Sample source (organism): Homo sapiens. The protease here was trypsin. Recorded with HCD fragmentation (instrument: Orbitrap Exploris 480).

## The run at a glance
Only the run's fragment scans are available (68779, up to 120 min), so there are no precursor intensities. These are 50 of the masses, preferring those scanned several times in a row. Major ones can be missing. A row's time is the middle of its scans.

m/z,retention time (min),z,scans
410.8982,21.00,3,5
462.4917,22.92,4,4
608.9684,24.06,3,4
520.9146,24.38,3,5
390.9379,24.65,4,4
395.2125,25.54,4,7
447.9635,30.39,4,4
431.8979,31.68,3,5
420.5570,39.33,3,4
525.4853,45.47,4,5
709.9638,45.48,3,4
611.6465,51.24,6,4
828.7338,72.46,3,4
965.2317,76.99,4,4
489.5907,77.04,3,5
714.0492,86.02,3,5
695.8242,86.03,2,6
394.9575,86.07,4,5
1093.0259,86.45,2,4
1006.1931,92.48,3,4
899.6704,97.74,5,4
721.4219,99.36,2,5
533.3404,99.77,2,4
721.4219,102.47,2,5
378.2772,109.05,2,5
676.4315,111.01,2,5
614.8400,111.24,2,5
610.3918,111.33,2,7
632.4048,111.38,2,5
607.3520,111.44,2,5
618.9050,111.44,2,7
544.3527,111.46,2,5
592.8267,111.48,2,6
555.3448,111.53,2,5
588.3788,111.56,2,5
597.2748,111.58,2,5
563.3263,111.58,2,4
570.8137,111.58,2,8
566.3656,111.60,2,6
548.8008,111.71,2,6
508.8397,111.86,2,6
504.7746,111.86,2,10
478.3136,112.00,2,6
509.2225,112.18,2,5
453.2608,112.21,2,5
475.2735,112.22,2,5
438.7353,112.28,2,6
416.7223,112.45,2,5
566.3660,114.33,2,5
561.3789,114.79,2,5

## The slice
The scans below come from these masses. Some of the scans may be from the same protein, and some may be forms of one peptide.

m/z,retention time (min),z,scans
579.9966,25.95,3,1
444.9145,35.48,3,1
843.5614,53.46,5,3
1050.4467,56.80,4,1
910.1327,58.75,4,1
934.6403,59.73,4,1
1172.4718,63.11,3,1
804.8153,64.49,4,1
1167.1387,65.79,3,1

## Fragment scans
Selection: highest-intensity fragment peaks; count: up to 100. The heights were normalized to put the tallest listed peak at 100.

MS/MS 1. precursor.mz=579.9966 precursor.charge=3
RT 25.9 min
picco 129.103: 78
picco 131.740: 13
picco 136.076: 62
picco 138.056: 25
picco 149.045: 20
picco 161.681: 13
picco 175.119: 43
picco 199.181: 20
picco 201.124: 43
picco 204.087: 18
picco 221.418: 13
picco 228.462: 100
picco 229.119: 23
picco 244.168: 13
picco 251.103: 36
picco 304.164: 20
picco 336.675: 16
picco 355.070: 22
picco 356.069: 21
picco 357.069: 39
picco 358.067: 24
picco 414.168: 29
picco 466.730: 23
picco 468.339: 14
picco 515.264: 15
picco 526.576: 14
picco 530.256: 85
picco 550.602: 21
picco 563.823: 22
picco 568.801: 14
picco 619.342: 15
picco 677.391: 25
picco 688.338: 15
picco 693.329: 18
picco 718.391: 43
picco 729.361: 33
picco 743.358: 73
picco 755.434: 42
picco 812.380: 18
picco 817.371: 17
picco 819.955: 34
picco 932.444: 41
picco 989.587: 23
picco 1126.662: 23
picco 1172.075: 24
Possible identities:
#1 VEGVVQHGSKPGLFRK - good, 90%
Protein: Integrator complex subunit 7 (INTS7, Q9NVH2)
What each peak is:
  989.587 y9
  1126.662 y10
  563.823 y10 2+
  677.391 y12 2+
  755.434 y14 2+
  819.955 y15 2+
  229.119 b2
  718.391 b14 2+
  129.103 y1-H2O
  619.342 y11-NH3 2+
  201.124 a2

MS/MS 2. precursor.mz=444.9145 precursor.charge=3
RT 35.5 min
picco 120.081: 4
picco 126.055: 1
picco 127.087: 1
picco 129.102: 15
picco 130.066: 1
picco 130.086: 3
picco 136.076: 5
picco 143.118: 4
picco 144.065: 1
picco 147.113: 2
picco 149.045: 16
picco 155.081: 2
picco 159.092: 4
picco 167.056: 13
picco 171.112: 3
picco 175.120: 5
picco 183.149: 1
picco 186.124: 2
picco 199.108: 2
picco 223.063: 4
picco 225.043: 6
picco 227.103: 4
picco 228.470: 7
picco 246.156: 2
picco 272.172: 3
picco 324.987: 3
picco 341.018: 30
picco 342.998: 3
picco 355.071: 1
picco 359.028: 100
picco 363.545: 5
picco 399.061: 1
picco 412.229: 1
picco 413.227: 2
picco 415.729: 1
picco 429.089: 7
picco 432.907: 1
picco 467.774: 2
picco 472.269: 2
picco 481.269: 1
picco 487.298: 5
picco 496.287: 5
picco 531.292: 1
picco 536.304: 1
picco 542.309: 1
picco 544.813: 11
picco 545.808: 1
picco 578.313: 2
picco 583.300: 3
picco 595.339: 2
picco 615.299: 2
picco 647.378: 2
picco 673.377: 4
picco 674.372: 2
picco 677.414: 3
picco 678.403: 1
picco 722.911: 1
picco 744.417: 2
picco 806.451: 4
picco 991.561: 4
Possible identities:
#1 [Acetyl]-TTPGKENFRLK - good, 90%
Protein: Importin subunit alpha-5 (KPNA1, P52294)
What each peak is:
  147.113 y1
  677.414 y5
  806.451 y6
  467.774 y7 2+
  991.561 y8
  496.287 y8 2+
  544.813 y9 2+
  363.545 y9 3+
  595.339 y10 2+
  144.065 b1
  129.102 y1-H2O
  130.086 y1-NH3
  536.304 y9-NH3 2+
  227.103 b2-H2O
  120.081 Imm-F

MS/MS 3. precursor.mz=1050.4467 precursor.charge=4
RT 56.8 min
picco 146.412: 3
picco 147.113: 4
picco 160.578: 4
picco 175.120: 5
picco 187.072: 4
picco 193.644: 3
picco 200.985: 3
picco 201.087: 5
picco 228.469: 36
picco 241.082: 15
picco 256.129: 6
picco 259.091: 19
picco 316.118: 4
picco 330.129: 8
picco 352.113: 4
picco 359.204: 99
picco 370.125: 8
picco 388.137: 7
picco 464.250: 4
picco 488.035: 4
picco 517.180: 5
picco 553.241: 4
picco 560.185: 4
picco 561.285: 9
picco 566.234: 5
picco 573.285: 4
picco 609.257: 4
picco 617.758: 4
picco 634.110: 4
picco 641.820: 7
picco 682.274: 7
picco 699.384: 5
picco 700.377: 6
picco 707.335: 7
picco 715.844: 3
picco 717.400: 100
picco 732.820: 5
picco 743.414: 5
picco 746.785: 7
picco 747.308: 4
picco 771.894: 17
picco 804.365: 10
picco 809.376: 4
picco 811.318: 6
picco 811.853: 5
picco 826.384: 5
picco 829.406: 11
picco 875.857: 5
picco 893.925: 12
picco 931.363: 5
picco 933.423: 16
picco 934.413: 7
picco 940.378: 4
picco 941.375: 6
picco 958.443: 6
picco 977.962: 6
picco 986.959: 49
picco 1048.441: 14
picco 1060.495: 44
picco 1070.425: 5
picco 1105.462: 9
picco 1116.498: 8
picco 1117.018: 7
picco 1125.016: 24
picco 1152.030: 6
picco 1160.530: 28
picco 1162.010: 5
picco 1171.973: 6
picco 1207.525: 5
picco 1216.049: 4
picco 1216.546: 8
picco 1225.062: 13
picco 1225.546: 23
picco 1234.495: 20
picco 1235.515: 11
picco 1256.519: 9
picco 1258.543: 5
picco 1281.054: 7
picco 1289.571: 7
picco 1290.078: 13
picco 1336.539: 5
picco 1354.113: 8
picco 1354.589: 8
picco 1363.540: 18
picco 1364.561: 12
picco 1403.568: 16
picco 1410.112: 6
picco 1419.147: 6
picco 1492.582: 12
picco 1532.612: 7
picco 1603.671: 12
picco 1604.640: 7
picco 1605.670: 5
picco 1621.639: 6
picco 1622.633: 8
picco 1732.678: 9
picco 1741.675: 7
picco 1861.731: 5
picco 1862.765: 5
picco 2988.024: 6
Possible identities:
#1 SSVMRENEN[Deamidated]GEEEEEEAEFGEEDLFHQQGDPRTTSR - firm, 99%
Protein: Lamin-B2 (LMNB2, Q03252)
What each peak is:
  175.120 y1
  464.250 y4
  717.400 y6
  359.204 y6 2+
  573.285 y10 2+
  641.820 y11 2+
  771.894 y13 2+
  829.406 y14 2+
  893.925 y15 2+
  958.443 y16 2+
  986.959 y17 2+
  1060.495 y18 2+
  707.335 y18 3+
  1125.016 y19 2+
  1160.530 y20 2+
  1225.062 y21 2+
  1289.571 y22 2+
  1354.113 y23 2+
  561.285 b5
  804.365 b7
  933.423 b8
  1048.441 b9
  1105.462 b10
  553.241 b10 2+
  1234.495 b11
  617.758 b11 2+
  1363.540 b12
  682.274 b12 2+
  1492.582 b13
  746.785 b13 2+
  1621.639 b14
  811.318 b14 2+
  940.378 b16 2+
  1741.675 b30 2+
  699.384 y6-H2O
  700.377 y6-NH3
  977.962 y17-H2O 2+
  1116.498 y19-NH3 2+
  1152.030 y20-NH3 2+
  1216.049 y21-H2O 2+
  1216.546 y21-NH3 2+
  1281.054 y22-NH3 2+
  1410.112 y24-NH3 2+
  256.129 b3-H2O
  1732.678 b15-H2O
  1861.731 b16-H2O
  931.363 b16-H2O 2+
  187.072 int. GE
  201.087 int. EA
  241.082 int. EE-H2O
  259.091 int. EE
  330.129 int. EEA
  370.125 int. EEE-H2O
  388.137 int. EEE
  517.180 int. EEEE
  1290.078 y22 2+ 13C
  1622.633 b14 13C

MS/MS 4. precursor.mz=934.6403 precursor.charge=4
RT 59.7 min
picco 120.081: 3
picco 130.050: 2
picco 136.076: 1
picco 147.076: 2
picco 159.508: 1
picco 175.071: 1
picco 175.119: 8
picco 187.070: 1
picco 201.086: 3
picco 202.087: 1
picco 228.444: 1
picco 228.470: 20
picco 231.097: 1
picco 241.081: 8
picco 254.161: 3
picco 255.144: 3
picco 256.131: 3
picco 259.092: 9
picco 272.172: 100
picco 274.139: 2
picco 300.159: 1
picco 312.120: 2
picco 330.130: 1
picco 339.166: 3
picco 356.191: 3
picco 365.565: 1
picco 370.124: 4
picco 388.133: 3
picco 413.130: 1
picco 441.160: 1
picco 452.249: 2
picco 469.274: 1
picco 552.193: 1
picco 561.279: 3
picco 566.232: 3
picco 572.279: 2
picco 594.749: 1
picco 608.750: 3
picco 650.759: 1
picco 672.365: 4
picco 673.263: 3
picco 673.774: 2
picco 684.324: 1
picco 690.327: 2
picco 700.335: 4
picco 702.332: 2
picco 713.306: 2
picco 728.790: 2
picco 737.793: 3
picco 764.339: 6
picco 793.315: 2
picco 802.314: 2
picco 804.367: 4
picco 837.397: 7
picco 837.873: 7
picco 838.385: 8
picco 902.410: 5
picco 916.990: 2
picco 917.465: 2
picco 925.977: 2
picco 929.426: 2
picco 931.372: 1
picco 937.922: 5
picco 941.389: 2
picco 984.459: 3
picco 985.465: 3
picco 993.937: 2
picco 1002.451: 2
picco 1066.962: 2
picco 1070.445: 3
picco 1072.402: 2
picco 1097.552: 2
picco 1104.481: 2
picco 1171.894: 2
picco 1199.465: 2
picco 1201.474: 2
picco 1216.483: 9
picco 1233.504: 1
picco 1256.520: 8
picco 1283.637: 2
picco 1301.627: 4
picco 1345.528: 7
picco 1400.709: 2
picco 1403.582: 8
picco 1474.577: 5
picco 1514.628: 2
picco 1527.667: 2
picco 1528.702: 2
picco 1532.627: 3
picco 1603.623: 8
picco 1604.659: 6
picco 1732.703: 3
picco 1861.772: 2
Possible identities: unknown

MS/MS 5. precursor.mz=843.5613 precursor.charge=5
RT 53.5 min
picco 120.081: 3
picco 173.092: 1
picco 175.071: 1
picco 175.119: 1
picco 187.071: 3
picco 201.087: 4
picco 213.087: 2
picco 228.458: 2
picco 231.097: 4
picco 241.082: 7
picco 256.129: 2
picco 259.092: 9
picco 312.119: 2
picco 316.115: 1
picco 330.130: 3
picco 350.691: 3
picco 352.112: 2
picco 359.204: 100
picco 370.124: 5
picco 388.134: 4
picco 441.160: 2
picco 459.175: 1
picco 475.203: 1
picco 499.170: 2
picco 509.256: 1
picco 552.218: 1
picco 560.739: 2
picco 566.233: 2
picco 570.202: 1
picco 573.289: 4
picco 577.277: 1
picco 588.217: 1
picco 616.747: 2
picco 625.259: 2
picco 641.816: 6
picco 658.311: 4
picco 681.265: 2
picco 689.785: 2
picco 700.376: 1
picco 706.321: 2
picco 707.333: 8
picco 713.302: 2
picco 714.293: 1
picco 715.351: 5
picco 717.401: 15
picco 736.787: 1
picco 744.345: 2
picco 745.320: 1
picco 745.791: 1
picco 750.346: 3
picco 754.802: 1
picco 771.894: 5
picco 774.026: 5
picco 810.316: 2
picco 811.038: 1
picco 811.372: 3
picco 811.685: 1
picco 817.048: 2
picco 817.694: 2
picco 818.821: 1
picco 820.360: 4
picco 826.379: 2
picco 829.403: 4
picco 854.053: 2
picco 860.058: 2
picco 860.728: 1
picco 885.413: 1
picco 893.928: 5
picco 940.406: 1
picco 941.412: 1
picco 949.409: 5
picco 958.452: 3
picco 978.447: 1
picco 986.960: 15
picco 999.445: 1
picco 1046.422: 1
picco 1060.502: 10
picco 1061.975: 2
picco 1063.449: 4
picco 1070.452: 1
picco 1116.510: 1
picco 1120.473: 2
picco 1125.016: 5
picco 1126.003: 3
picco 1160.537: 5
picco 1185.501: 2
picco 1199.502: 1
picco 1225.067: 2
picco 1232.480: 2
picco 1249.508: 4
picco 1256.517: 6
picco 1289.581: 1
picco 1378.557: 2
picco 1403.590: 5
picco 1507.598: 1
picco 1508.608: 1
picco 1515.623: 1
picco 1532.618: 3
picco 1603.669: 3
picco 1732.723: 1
Against scan 3, the neutral mass is about 15.01 Da heavier. Recurring here: scan 3's y16 2+, y17 2+, y18 2+, y18 3+, y19 2+, y20 2+, y21 2+ and y22 2+. Moved by the same mass, divided by the ion's charge: scan 3's b9 to 1063.449, b10 to 1120.473, b10 2+ to 560.739, b11 to 1249.508, b11 2+ to 625.259.
Possible identities:
#1 SSVM[Oxidation]RENENGEEEEEEAEFGEEDLFHQQGDPRTTSR - firm, 99%
Protein: Lamin-B2 (LMNB2, Q03252)
What each peak is:
  175.119 y1
  717.401 y6
  359.204 y6 2+
  509.256 y9 2+
  573.289 y10 2+
  641.816 y11 2+
  715.351 y12 2+
  771.894 y13 2+
  829.403 y14 2+
  893.928 y15 2+
  958.452 y16 2+
  986.960 y17 2+
  658.311 y17 3+
  1060.502 y18 2+
  707.333 y18 3+
  1125.016 y19 2+
  750.346 y19 3+
  1160.537 y20 2+
  774.026 y20 3+
  1225.067 y21 2+
  817.048 y21 3+
  1289.581 y22 2+
  860.058 y22 3+
  175.071 b2
  577.277 b5
  706.321 b6
  820.360 b7
  949.409 b8
  475.203 b8 2+
  1063.449 b9
  1120.473 b10
  560.739 b10 2+
  1249.508 b11
  625.259 b11 2+
  1378.557 b12
  689.785 b12 2+
  1507.598 b13
  818.821 b14 2+
  700.376 y6-NH3
  350.691 y6-NH3 2+
  885.413 y15-NH3 2+
  978.447 y17-NH3 2+
  1116.510 y19-NH3 2+
  256.129 b3-H2O
  999.445 b9-CH4SO
  1046.422 b9-NH3
  552.218 b10-NH3 2+
  1232.480 b11-NH3
  616.747 b11-NH3 2+
  681.265 b12-NH3 2+
  745.791 b13-NH3 2+
  810.316 b14-NH3 2+
  173.092 int. EA-CO
  187.071 int. GE
  201.087 int. EA
  213.087 int. DP
  231.097 int. EE-CO
  241.082 int. EE-H2O
  259.092 int. EE
  312.119 int. EEA-H2O
  316.115 int. GEE
  330.130 int. EEA
  370.124 int. EEE-H2O
  388.134 int. EEE
  459.175 int. EEEA
  120.081 Imm-F
  1508.608 b13 13C

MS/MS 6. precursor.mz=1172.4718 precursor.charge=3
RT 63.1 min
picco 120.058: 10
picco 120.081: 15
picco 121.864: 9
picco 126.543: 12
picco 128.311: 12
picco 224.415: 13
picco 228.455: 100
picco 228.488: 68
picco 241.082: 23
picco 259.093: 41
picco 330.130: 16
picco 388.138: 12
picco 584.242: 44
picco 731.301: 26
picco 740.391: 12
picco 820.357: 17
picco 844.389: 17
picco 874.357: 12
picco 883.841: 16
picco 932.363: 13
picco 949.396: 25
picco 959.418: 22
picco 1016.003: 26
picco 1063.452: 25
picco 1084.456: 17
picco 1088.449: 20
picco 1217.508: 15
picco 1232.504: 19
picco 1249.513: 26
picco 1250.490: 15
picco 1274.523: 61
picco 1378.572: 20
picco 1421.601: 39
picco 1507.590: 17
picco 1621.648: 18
Against scan 5, the neutral mass is about 698.38 Da lighter. The peaks in common include scan 5's b7, b8, b9, b11, b12 and b13.
Possible identities:
#1 SSVM[Oxidation]RENENGEEEEEEAEFGEEDLFHQQGD - firm, 99%
Protein: Lamin-B2 (LMNB2, Q03252)
What each peak is:
  584.242 y5
  731.301 y6
  844.389 y7
  959.418 y8
  1088.449 y9
  1217.508 y10
  1274.523 y11
  1421.601 y12
  1621.648 y14
  820.357 b7
  949.396 b8
  1063.452 b9
  1249.513 b11
  1378.572 b12
  1507.590 b13
  932.363 b8-NH3
  1232.504 b11-NH3
  241.082 int. EE-H2O
  259.093 int. EE
  330.130 int. EEA
  120.081 Imm-F

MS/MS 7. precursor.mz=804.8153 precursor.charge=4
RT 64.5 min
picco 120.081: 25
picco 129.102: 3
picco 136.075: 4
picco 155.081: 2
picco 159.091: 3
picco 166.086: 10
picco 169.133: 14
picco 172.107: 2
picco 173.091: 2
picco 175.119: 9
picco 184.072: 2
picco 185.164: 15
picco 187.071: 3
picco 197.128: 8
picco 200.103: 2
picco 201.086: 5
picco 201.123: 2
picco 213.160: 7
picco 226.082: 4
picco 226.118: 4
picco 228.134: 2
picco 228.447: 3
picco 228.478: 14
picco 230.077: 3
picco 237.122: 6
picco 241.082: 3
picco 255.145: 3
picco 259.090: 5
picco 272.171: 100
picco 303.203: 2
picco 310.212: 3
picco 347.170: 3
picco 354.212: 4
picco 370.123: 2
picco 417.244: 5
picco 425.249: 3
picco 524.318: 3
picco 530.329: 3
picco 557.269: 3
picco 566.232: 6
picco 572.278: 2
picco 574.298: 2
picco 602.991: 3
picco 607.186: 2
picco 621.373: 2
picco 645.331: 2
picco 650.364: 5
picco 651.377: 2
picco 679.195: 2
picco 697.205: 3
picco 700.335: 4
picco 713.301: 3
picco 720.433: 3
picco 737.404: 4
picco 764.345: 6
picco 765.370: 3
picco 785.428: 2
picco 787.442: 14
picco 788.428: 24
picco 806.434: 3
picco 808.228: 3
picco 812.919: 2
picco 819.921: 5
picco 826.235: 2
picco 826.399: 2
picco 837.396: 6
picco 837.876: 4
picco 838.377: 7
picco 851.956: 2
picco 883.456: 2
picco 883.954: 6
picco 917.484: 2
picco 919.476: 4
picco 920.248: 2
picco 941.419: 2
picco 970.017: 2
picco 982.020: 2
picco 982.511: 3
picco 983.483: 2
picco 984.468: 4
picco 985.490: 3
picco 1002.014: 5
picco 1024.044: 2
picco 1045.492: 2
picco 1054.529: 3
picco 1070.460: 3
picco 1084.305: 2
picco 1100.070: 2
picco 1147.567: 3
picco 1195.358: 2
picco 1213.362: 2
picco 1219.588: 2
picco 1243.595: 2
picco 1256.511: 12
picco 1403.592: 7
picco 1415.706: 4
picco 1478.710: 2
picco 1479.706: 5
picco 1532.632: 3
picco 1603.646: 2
Possible identities:
#1 ENENGEEEEEEAEFGEEDLFHQQGDPR plus an aluminium ion in place of three protons (+23.958 Da), site not determined - tentative, 40%
Protein: Lamin-B2 (LMNB2, Q03252), if the peptide is right
What each peak is:
  175.119 y1
  272.171 y2
  572.278 y5
  700.335 y6
  837.396 y7
  984.468 y8
  764.345 y13 2+
  837.876 y14 2+
  697.205 b6
  826.235 b7
  1213.362 b10
  255.145 y2-NH3
  226.082 b2-H2O
  679.195 b6-H2O
  808.228 b7-H2O
  1195.358 b10-H2O
  120.081 Imm-F
  838.377 y14 2+ 13C

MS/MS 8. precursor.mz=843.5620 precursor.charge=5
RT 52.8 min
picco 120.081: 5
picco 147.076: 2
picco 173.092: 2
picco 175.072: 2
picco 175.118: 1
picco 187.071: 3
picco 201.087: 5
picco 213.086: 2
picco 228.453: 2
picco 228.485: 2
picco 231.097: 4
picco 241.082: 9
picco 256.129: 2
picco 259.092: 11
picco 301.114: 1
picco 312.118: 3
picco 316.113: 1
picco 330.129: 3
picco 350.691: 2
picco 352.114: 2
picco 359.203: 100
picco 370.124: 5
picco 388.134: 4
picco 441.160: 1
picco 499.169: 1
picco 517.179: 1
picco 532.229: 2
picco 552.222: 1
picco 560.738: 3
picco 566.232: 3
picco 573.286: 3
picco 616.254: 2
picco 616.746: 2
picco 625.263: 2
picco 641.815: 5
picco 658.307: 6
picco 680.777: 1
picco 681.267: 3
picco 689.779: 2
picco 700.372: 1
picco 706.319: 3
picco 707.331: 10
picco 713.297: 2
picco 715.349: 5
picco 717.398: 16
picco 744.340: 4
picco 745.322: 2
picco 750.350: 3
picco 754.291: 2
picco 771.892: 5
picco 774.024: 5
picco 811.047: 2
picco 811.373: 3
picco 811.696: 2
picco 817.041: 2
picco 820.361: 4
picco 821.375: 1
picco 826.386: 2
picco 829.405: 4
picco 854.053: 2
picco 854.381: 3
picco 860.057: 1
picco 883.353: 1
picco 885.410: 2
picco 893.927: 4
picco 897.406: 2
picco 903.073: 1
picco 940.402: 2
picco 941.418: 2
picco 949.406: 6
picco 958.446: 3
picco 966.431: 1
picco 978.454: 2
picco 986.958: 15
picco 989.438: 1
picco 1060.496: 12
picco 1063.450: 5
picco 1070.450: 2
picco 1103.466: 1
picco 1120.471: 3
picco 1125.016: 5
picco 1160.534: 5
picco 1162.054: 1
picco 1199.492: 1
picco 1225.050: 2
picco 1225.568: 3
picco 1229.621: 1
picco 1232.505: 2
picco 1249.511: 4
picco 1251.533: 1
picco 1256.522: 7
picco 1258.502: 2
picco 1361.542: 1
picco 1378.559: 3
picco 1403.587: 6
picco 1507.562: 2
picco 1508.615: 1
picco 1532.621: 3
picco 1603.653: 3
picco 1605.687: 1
The same precursor as scan 5. Shared peaks include scan 5's y18 3+, y19 2+, y19 3+, y20 2+, y20 3+, y21 2+, y21 3+ and y22 3+.
Possible identities:
#1 SSVM[Oxidation]RENENGEEEEEEAEFGEEDLFHQQGDPRTTSR - firm, 99%
Protein: Lamin-B2 (LMNB2, Q03252)
What each peak is:
  175.118 y1
  717.398 y6
  359.203 y6 2+
  573.286 y10 2+
  641.815 y11 2+
  715.349 y12 2+
  771.892 y13 2+
  829.405 y14 2+
  893.927 y15 2+
  958.446 y16 2+
  986.958 y17 2+
  658.307 y17 3+
  1060.496 y18 2+
  707.331 y18 3+
  1125.016 y19 2+
  750.350 y19 3+
  1160.534 y20 2+
  774.024 y20 3+
  1225.050 y21 2+
  817.041 y21 3+
  860.057 y22 3+
  903.073 y23 3+
  175.072 b2
  706.319 b6
  820.361 b7
  949.406 b8
  1063.450 b9
  532.229 b9 2+
  1120.471 b10
  560.738 b10 2+
  1249.511 b11
  625.263 b11 2+
  1378.559 b12
  689.779 b12 2+
  883.353 b15 2+
  700.372 y6-NH3
  350.691 y6-NH3 2+
  885.410 y15-NH3 2+
  978.454 y17-NH3 2+
  256.129 b3-H2O
  552.222 b10-NH3 2+
  616.254 b11-H2O 2+
  616.746 b11-NH3 2+
  1361.542 b12-NH3
  680.777 b12-H2O 2+
  681.267 b12-NH3 2+
  147.076 a2
  173.092 int. EA-CO
  187.071 int. GE
  201.087 int. EA
  213.086 int. DP
  231.097 int. EE-CO
  241.082 int. EE-H2O
  259.092 int. EE
  301.114 int. ENG
  312.118 int. EEA-H2O
  316.113 int. GEE
  330.129 int. EEA
  370.124 int. EEE-H2O
  388.134 int. EEE
  517.179 int. EEEE
  120.081 Imm-F

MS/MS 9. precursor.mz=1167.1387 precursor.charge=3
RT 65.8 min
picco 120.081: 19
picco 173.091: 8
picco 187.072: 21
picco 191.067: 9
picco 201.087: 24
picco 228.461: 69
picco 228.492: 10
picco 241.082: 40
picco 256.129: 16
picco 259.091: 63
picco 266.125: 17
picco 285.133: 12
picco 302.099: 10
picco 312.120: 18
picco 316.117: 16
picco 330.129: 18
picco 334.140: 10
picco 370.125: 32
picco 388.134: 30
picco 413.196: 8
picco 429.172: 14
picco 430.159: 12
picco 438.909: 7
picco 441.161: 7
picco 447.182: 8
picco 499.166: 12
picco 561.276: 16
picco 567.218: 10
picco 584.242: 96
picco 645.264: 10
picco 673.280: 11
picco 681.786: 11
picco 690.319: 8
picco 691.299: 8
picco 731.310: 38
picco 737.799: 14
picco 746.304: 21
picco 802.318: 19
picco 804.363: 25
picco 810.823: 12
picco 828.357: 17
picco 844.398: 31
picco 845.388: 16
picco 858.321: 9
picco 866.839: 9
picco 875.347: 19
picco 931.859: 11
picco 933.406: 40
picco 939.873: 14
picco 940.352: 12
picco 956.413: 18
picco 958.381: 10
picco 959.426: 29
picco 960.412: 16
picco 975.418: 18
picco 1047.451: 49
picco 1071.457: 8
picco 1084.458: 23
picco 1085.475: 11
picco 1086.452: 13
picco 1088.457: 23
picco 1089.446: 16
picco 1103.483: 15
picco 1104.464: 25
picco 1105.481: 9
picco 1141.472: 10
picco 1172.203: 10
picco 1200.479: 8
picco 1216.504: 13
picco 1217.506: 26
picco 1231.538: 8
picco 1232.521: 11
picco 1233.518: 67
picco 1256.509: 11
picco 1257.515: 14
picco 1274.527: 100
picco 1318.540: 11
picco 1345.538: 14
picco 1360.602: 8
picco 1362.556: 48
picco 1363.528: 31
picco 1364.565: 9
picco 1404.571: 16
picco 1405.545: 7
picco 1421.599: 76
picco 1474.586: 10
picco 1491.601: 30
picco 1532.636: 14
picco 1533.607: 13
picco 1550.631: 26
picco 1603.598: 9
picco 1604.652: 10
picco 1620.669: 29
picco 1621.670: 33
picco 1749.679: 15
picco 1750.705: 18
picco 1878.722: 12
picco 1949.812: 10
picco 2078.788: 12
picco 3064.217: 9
Relative to scan 6, the neutral mass is about 16.00 Da lighter. Recurring here: that scan's y6, y7, y8, y9, y10, y11, y12 and y14. Shifted by that mass: scan 6's b7 to 804.363, b8 to 933.406, b9 to 1047.451, b11 to 1233.518, b12 to 1362.556.
Possible identities:
#1 SSVMRENENGEEEEEEAEFGEEDLFHQQGD - firm, 99%
Protein: Lamin-B2 (LMNB2, Q03252)
What each peak is:
  191.067 y2
  447.182 y4
  584.242 y5
  731.310 y6
  844.398 y7
  959.426 y8
  1088.457 y9
  1217.506 y10
  1274.527 y11
  1421.599 y12
  1550.631 y13
  1621.670 y14
  1750.705 y15
  1405.545 y24 2+
  561.276 b5
  690.319 b6
  804.363 b7
  933.406 b8
  1047.451 b9
  1104.464 b10
  1233.518 b11
  1362.556 b12
  681.786 b12 2+
  1491.601 b13
  746.304 b13 2+
  1620.669 b14
  810.823 b14 2+
  1749.679 b15
  875.347 b15 2+
  1878.722 b16
  939.873 b16 2+
  2078.788 b18
  302.099 y3-NH3
  429.172 y4-H2O
  430.159 y4-NH3
  567.218 y5-NH3
  1200.479 y10-NH3
  1256.509 y11-H2O
  1257.515 y11-NH3
  1404.571 y12-NH3
  1532.636 y13-H2O
  1533.607 y13-NH3
  1604.652 y14-NH3
  931.859 y16-NH3 2+
  256.129 b3-H2O
  1086.452 b10-H2O
  1216.504 b11-NH3
  1345.538 b12-NH3
  673.280 b12-NH3 2+
  1474.586 b13-NH3
  737.799 b13-NH3 2+
  1603.598 b14-NH3
  802.318 b14-NH3 2+
  866.839 b15-NH3 2+
  173.091 int. EA-CO
  187.072 int. GE
  201.087 int. EA
  241.082 int. EE-H2O
  259.091 int. EE
  266.125 int. HQ
  285.133 int. FH
  312.120 int. EEA-H2O
  330.129 int. EEA
  334.140 int. EFG
  370.125 int. EEE-H2O
  388.134 int. EEE
  413.196 int. FHQ
  120.081 Imm-F

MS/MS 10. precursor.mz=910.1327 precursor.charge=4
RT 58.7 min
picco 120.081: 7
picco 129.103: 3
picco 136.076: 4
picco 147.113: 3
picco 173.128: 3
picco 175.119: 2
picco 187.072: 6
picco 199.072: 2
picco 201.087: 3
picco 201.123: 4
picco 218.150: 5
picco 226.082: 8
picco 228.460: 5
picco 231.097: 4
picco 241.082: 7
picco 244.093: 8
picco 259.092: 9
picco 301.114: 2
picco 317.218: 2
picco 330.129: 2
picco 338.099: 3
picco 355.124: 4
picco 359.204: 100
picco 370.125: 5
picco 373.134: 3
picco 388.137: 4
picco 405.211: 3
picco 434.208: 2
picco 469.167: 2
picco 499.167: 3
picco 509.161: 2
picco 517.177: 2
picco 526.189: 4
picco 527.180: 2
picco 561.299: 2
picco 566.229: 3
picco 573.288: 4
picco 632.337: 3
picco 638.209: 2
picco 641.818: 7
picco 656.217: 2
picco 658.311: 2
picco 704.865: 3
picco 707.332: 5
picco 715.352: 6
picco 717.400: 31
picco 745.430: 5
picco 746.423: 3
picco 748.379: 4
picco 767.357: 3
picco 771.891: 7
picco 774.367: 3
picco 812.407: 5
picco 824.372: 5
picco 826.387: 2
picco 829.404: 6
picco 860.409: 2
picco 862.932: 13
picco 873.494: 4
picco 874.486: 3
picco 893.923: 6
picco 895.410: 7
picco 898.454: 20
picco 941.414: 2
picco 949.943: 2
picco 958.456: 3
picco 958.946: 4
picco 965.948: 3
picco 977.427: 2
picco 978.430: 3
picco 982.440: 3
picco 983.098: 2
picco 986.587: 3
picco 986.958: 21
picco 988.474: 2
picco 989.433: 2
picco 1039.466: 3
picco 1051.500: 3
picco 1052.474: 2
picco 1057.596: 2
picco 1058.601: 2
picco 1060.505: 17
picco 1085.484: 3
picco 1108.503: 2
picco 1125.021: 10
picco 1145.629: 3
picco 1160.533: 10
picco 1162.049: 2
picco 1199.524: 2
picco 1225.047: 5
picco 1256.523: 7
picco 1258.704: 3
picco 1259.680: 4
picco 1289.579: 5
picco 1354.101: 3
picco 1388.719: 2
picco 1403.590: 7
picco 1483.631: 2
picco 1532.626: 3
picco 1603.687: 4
Relative to scan 3, this peptide measures about 561.26 Da lighter. Shared peaks include scan 3's y17 2+, y18 2+, y18 3+, y19 2+, y20 2+, y21 2+, y22 2+ and y23 2+.
Possible identities:
#1 ENENGEEEEEEAEFGEEDLFHQQGDPRTTSR - firm, 99%
Protein: Lamin-B2 (LMNB2, Q03252)
What each peak is:
  175.119 y1
  717.400 y6
  359.204 y6 2+
  573.288 y10 2+
  641.818 y11 2+
  715.352 y12 2+
  771.891 y13 2+
  829.404 y14 2+
  893.923 y15 2+
  958.456 y16 2+
  986.958 y17 2+
  658.311 y17 3+
  1060.505 y18 2+
  707.332 y18 3+
  1125.021 y19 2+
  1160.533 y20 2+
  1225.047 y21 2+
  1289.579 y22 2+
  1354.101 y23 2+
  244.093 b2
  373.134 b3
  949.943 y16-NH3 2+
  1051.500 y18-H2O 2+
  226.082 b2-H2O
  355.124 b3-H2O
  469.167 b4-H2O
  526.189 b5-H2O
  527.180 b5-NH3
  656.217 b6-NH3
  187.072 int. GE
  201.087 int. EA
  231.097 int. EE-CO
  241.082 int. EE-H2O
  259.092 int. EE
  301.114 int. ENG
  330.129 int. EEA
  370.125 int. EEE-H2O
  388.137 int. EEE
  517.177 int. EEEE
  120.081 Imm-F

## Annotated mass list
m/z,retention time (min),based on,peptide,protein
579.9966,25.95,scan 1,VEGVVQHGSKPGLFRK,INTS7
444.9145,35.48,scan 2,[Acetyl]-TTPGKENFRLK,KPNA1
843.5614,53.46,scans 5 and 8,SSVM[Oxidation]RENENGEEEEEEAEFGEEDLFHQQGDPRTTSR,LMNB2
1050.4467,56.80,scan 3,SSVMRENEN[Deamidated]GEEEEEEAEFGEEDLFHQQGDPRTTSR,LMNB2
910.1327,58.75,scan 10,ENENGEEEEEEAEFGEEDLFHQQGDPRTTSR,LMNB2
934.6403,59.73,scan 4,unlabelled,-
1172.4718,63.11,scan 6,SSVM[Oxidation]RENENGEEEEEEAEFGEEDLFHQQGD,LMNB2
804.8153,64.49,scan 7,ENENGEEEEEEAEFGEEDLFHQQGDPR + an aluminium ion in place of three protons (+23.958 Da) (site open) (only a guess),"LMNB2, if the peptide is right"
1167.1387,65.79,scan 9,SSVMRENENGEEEEEEAEFGEEDLFHQQGD,LMNB2

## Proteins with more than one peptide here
- Scans 3, 5, 6, 8, 9 and 10: 3 peptides of Lamin-B2 (LMNB2, Q03252). These scans cover residues 580-615 of its 620 residues. Scan 7 may belong here too.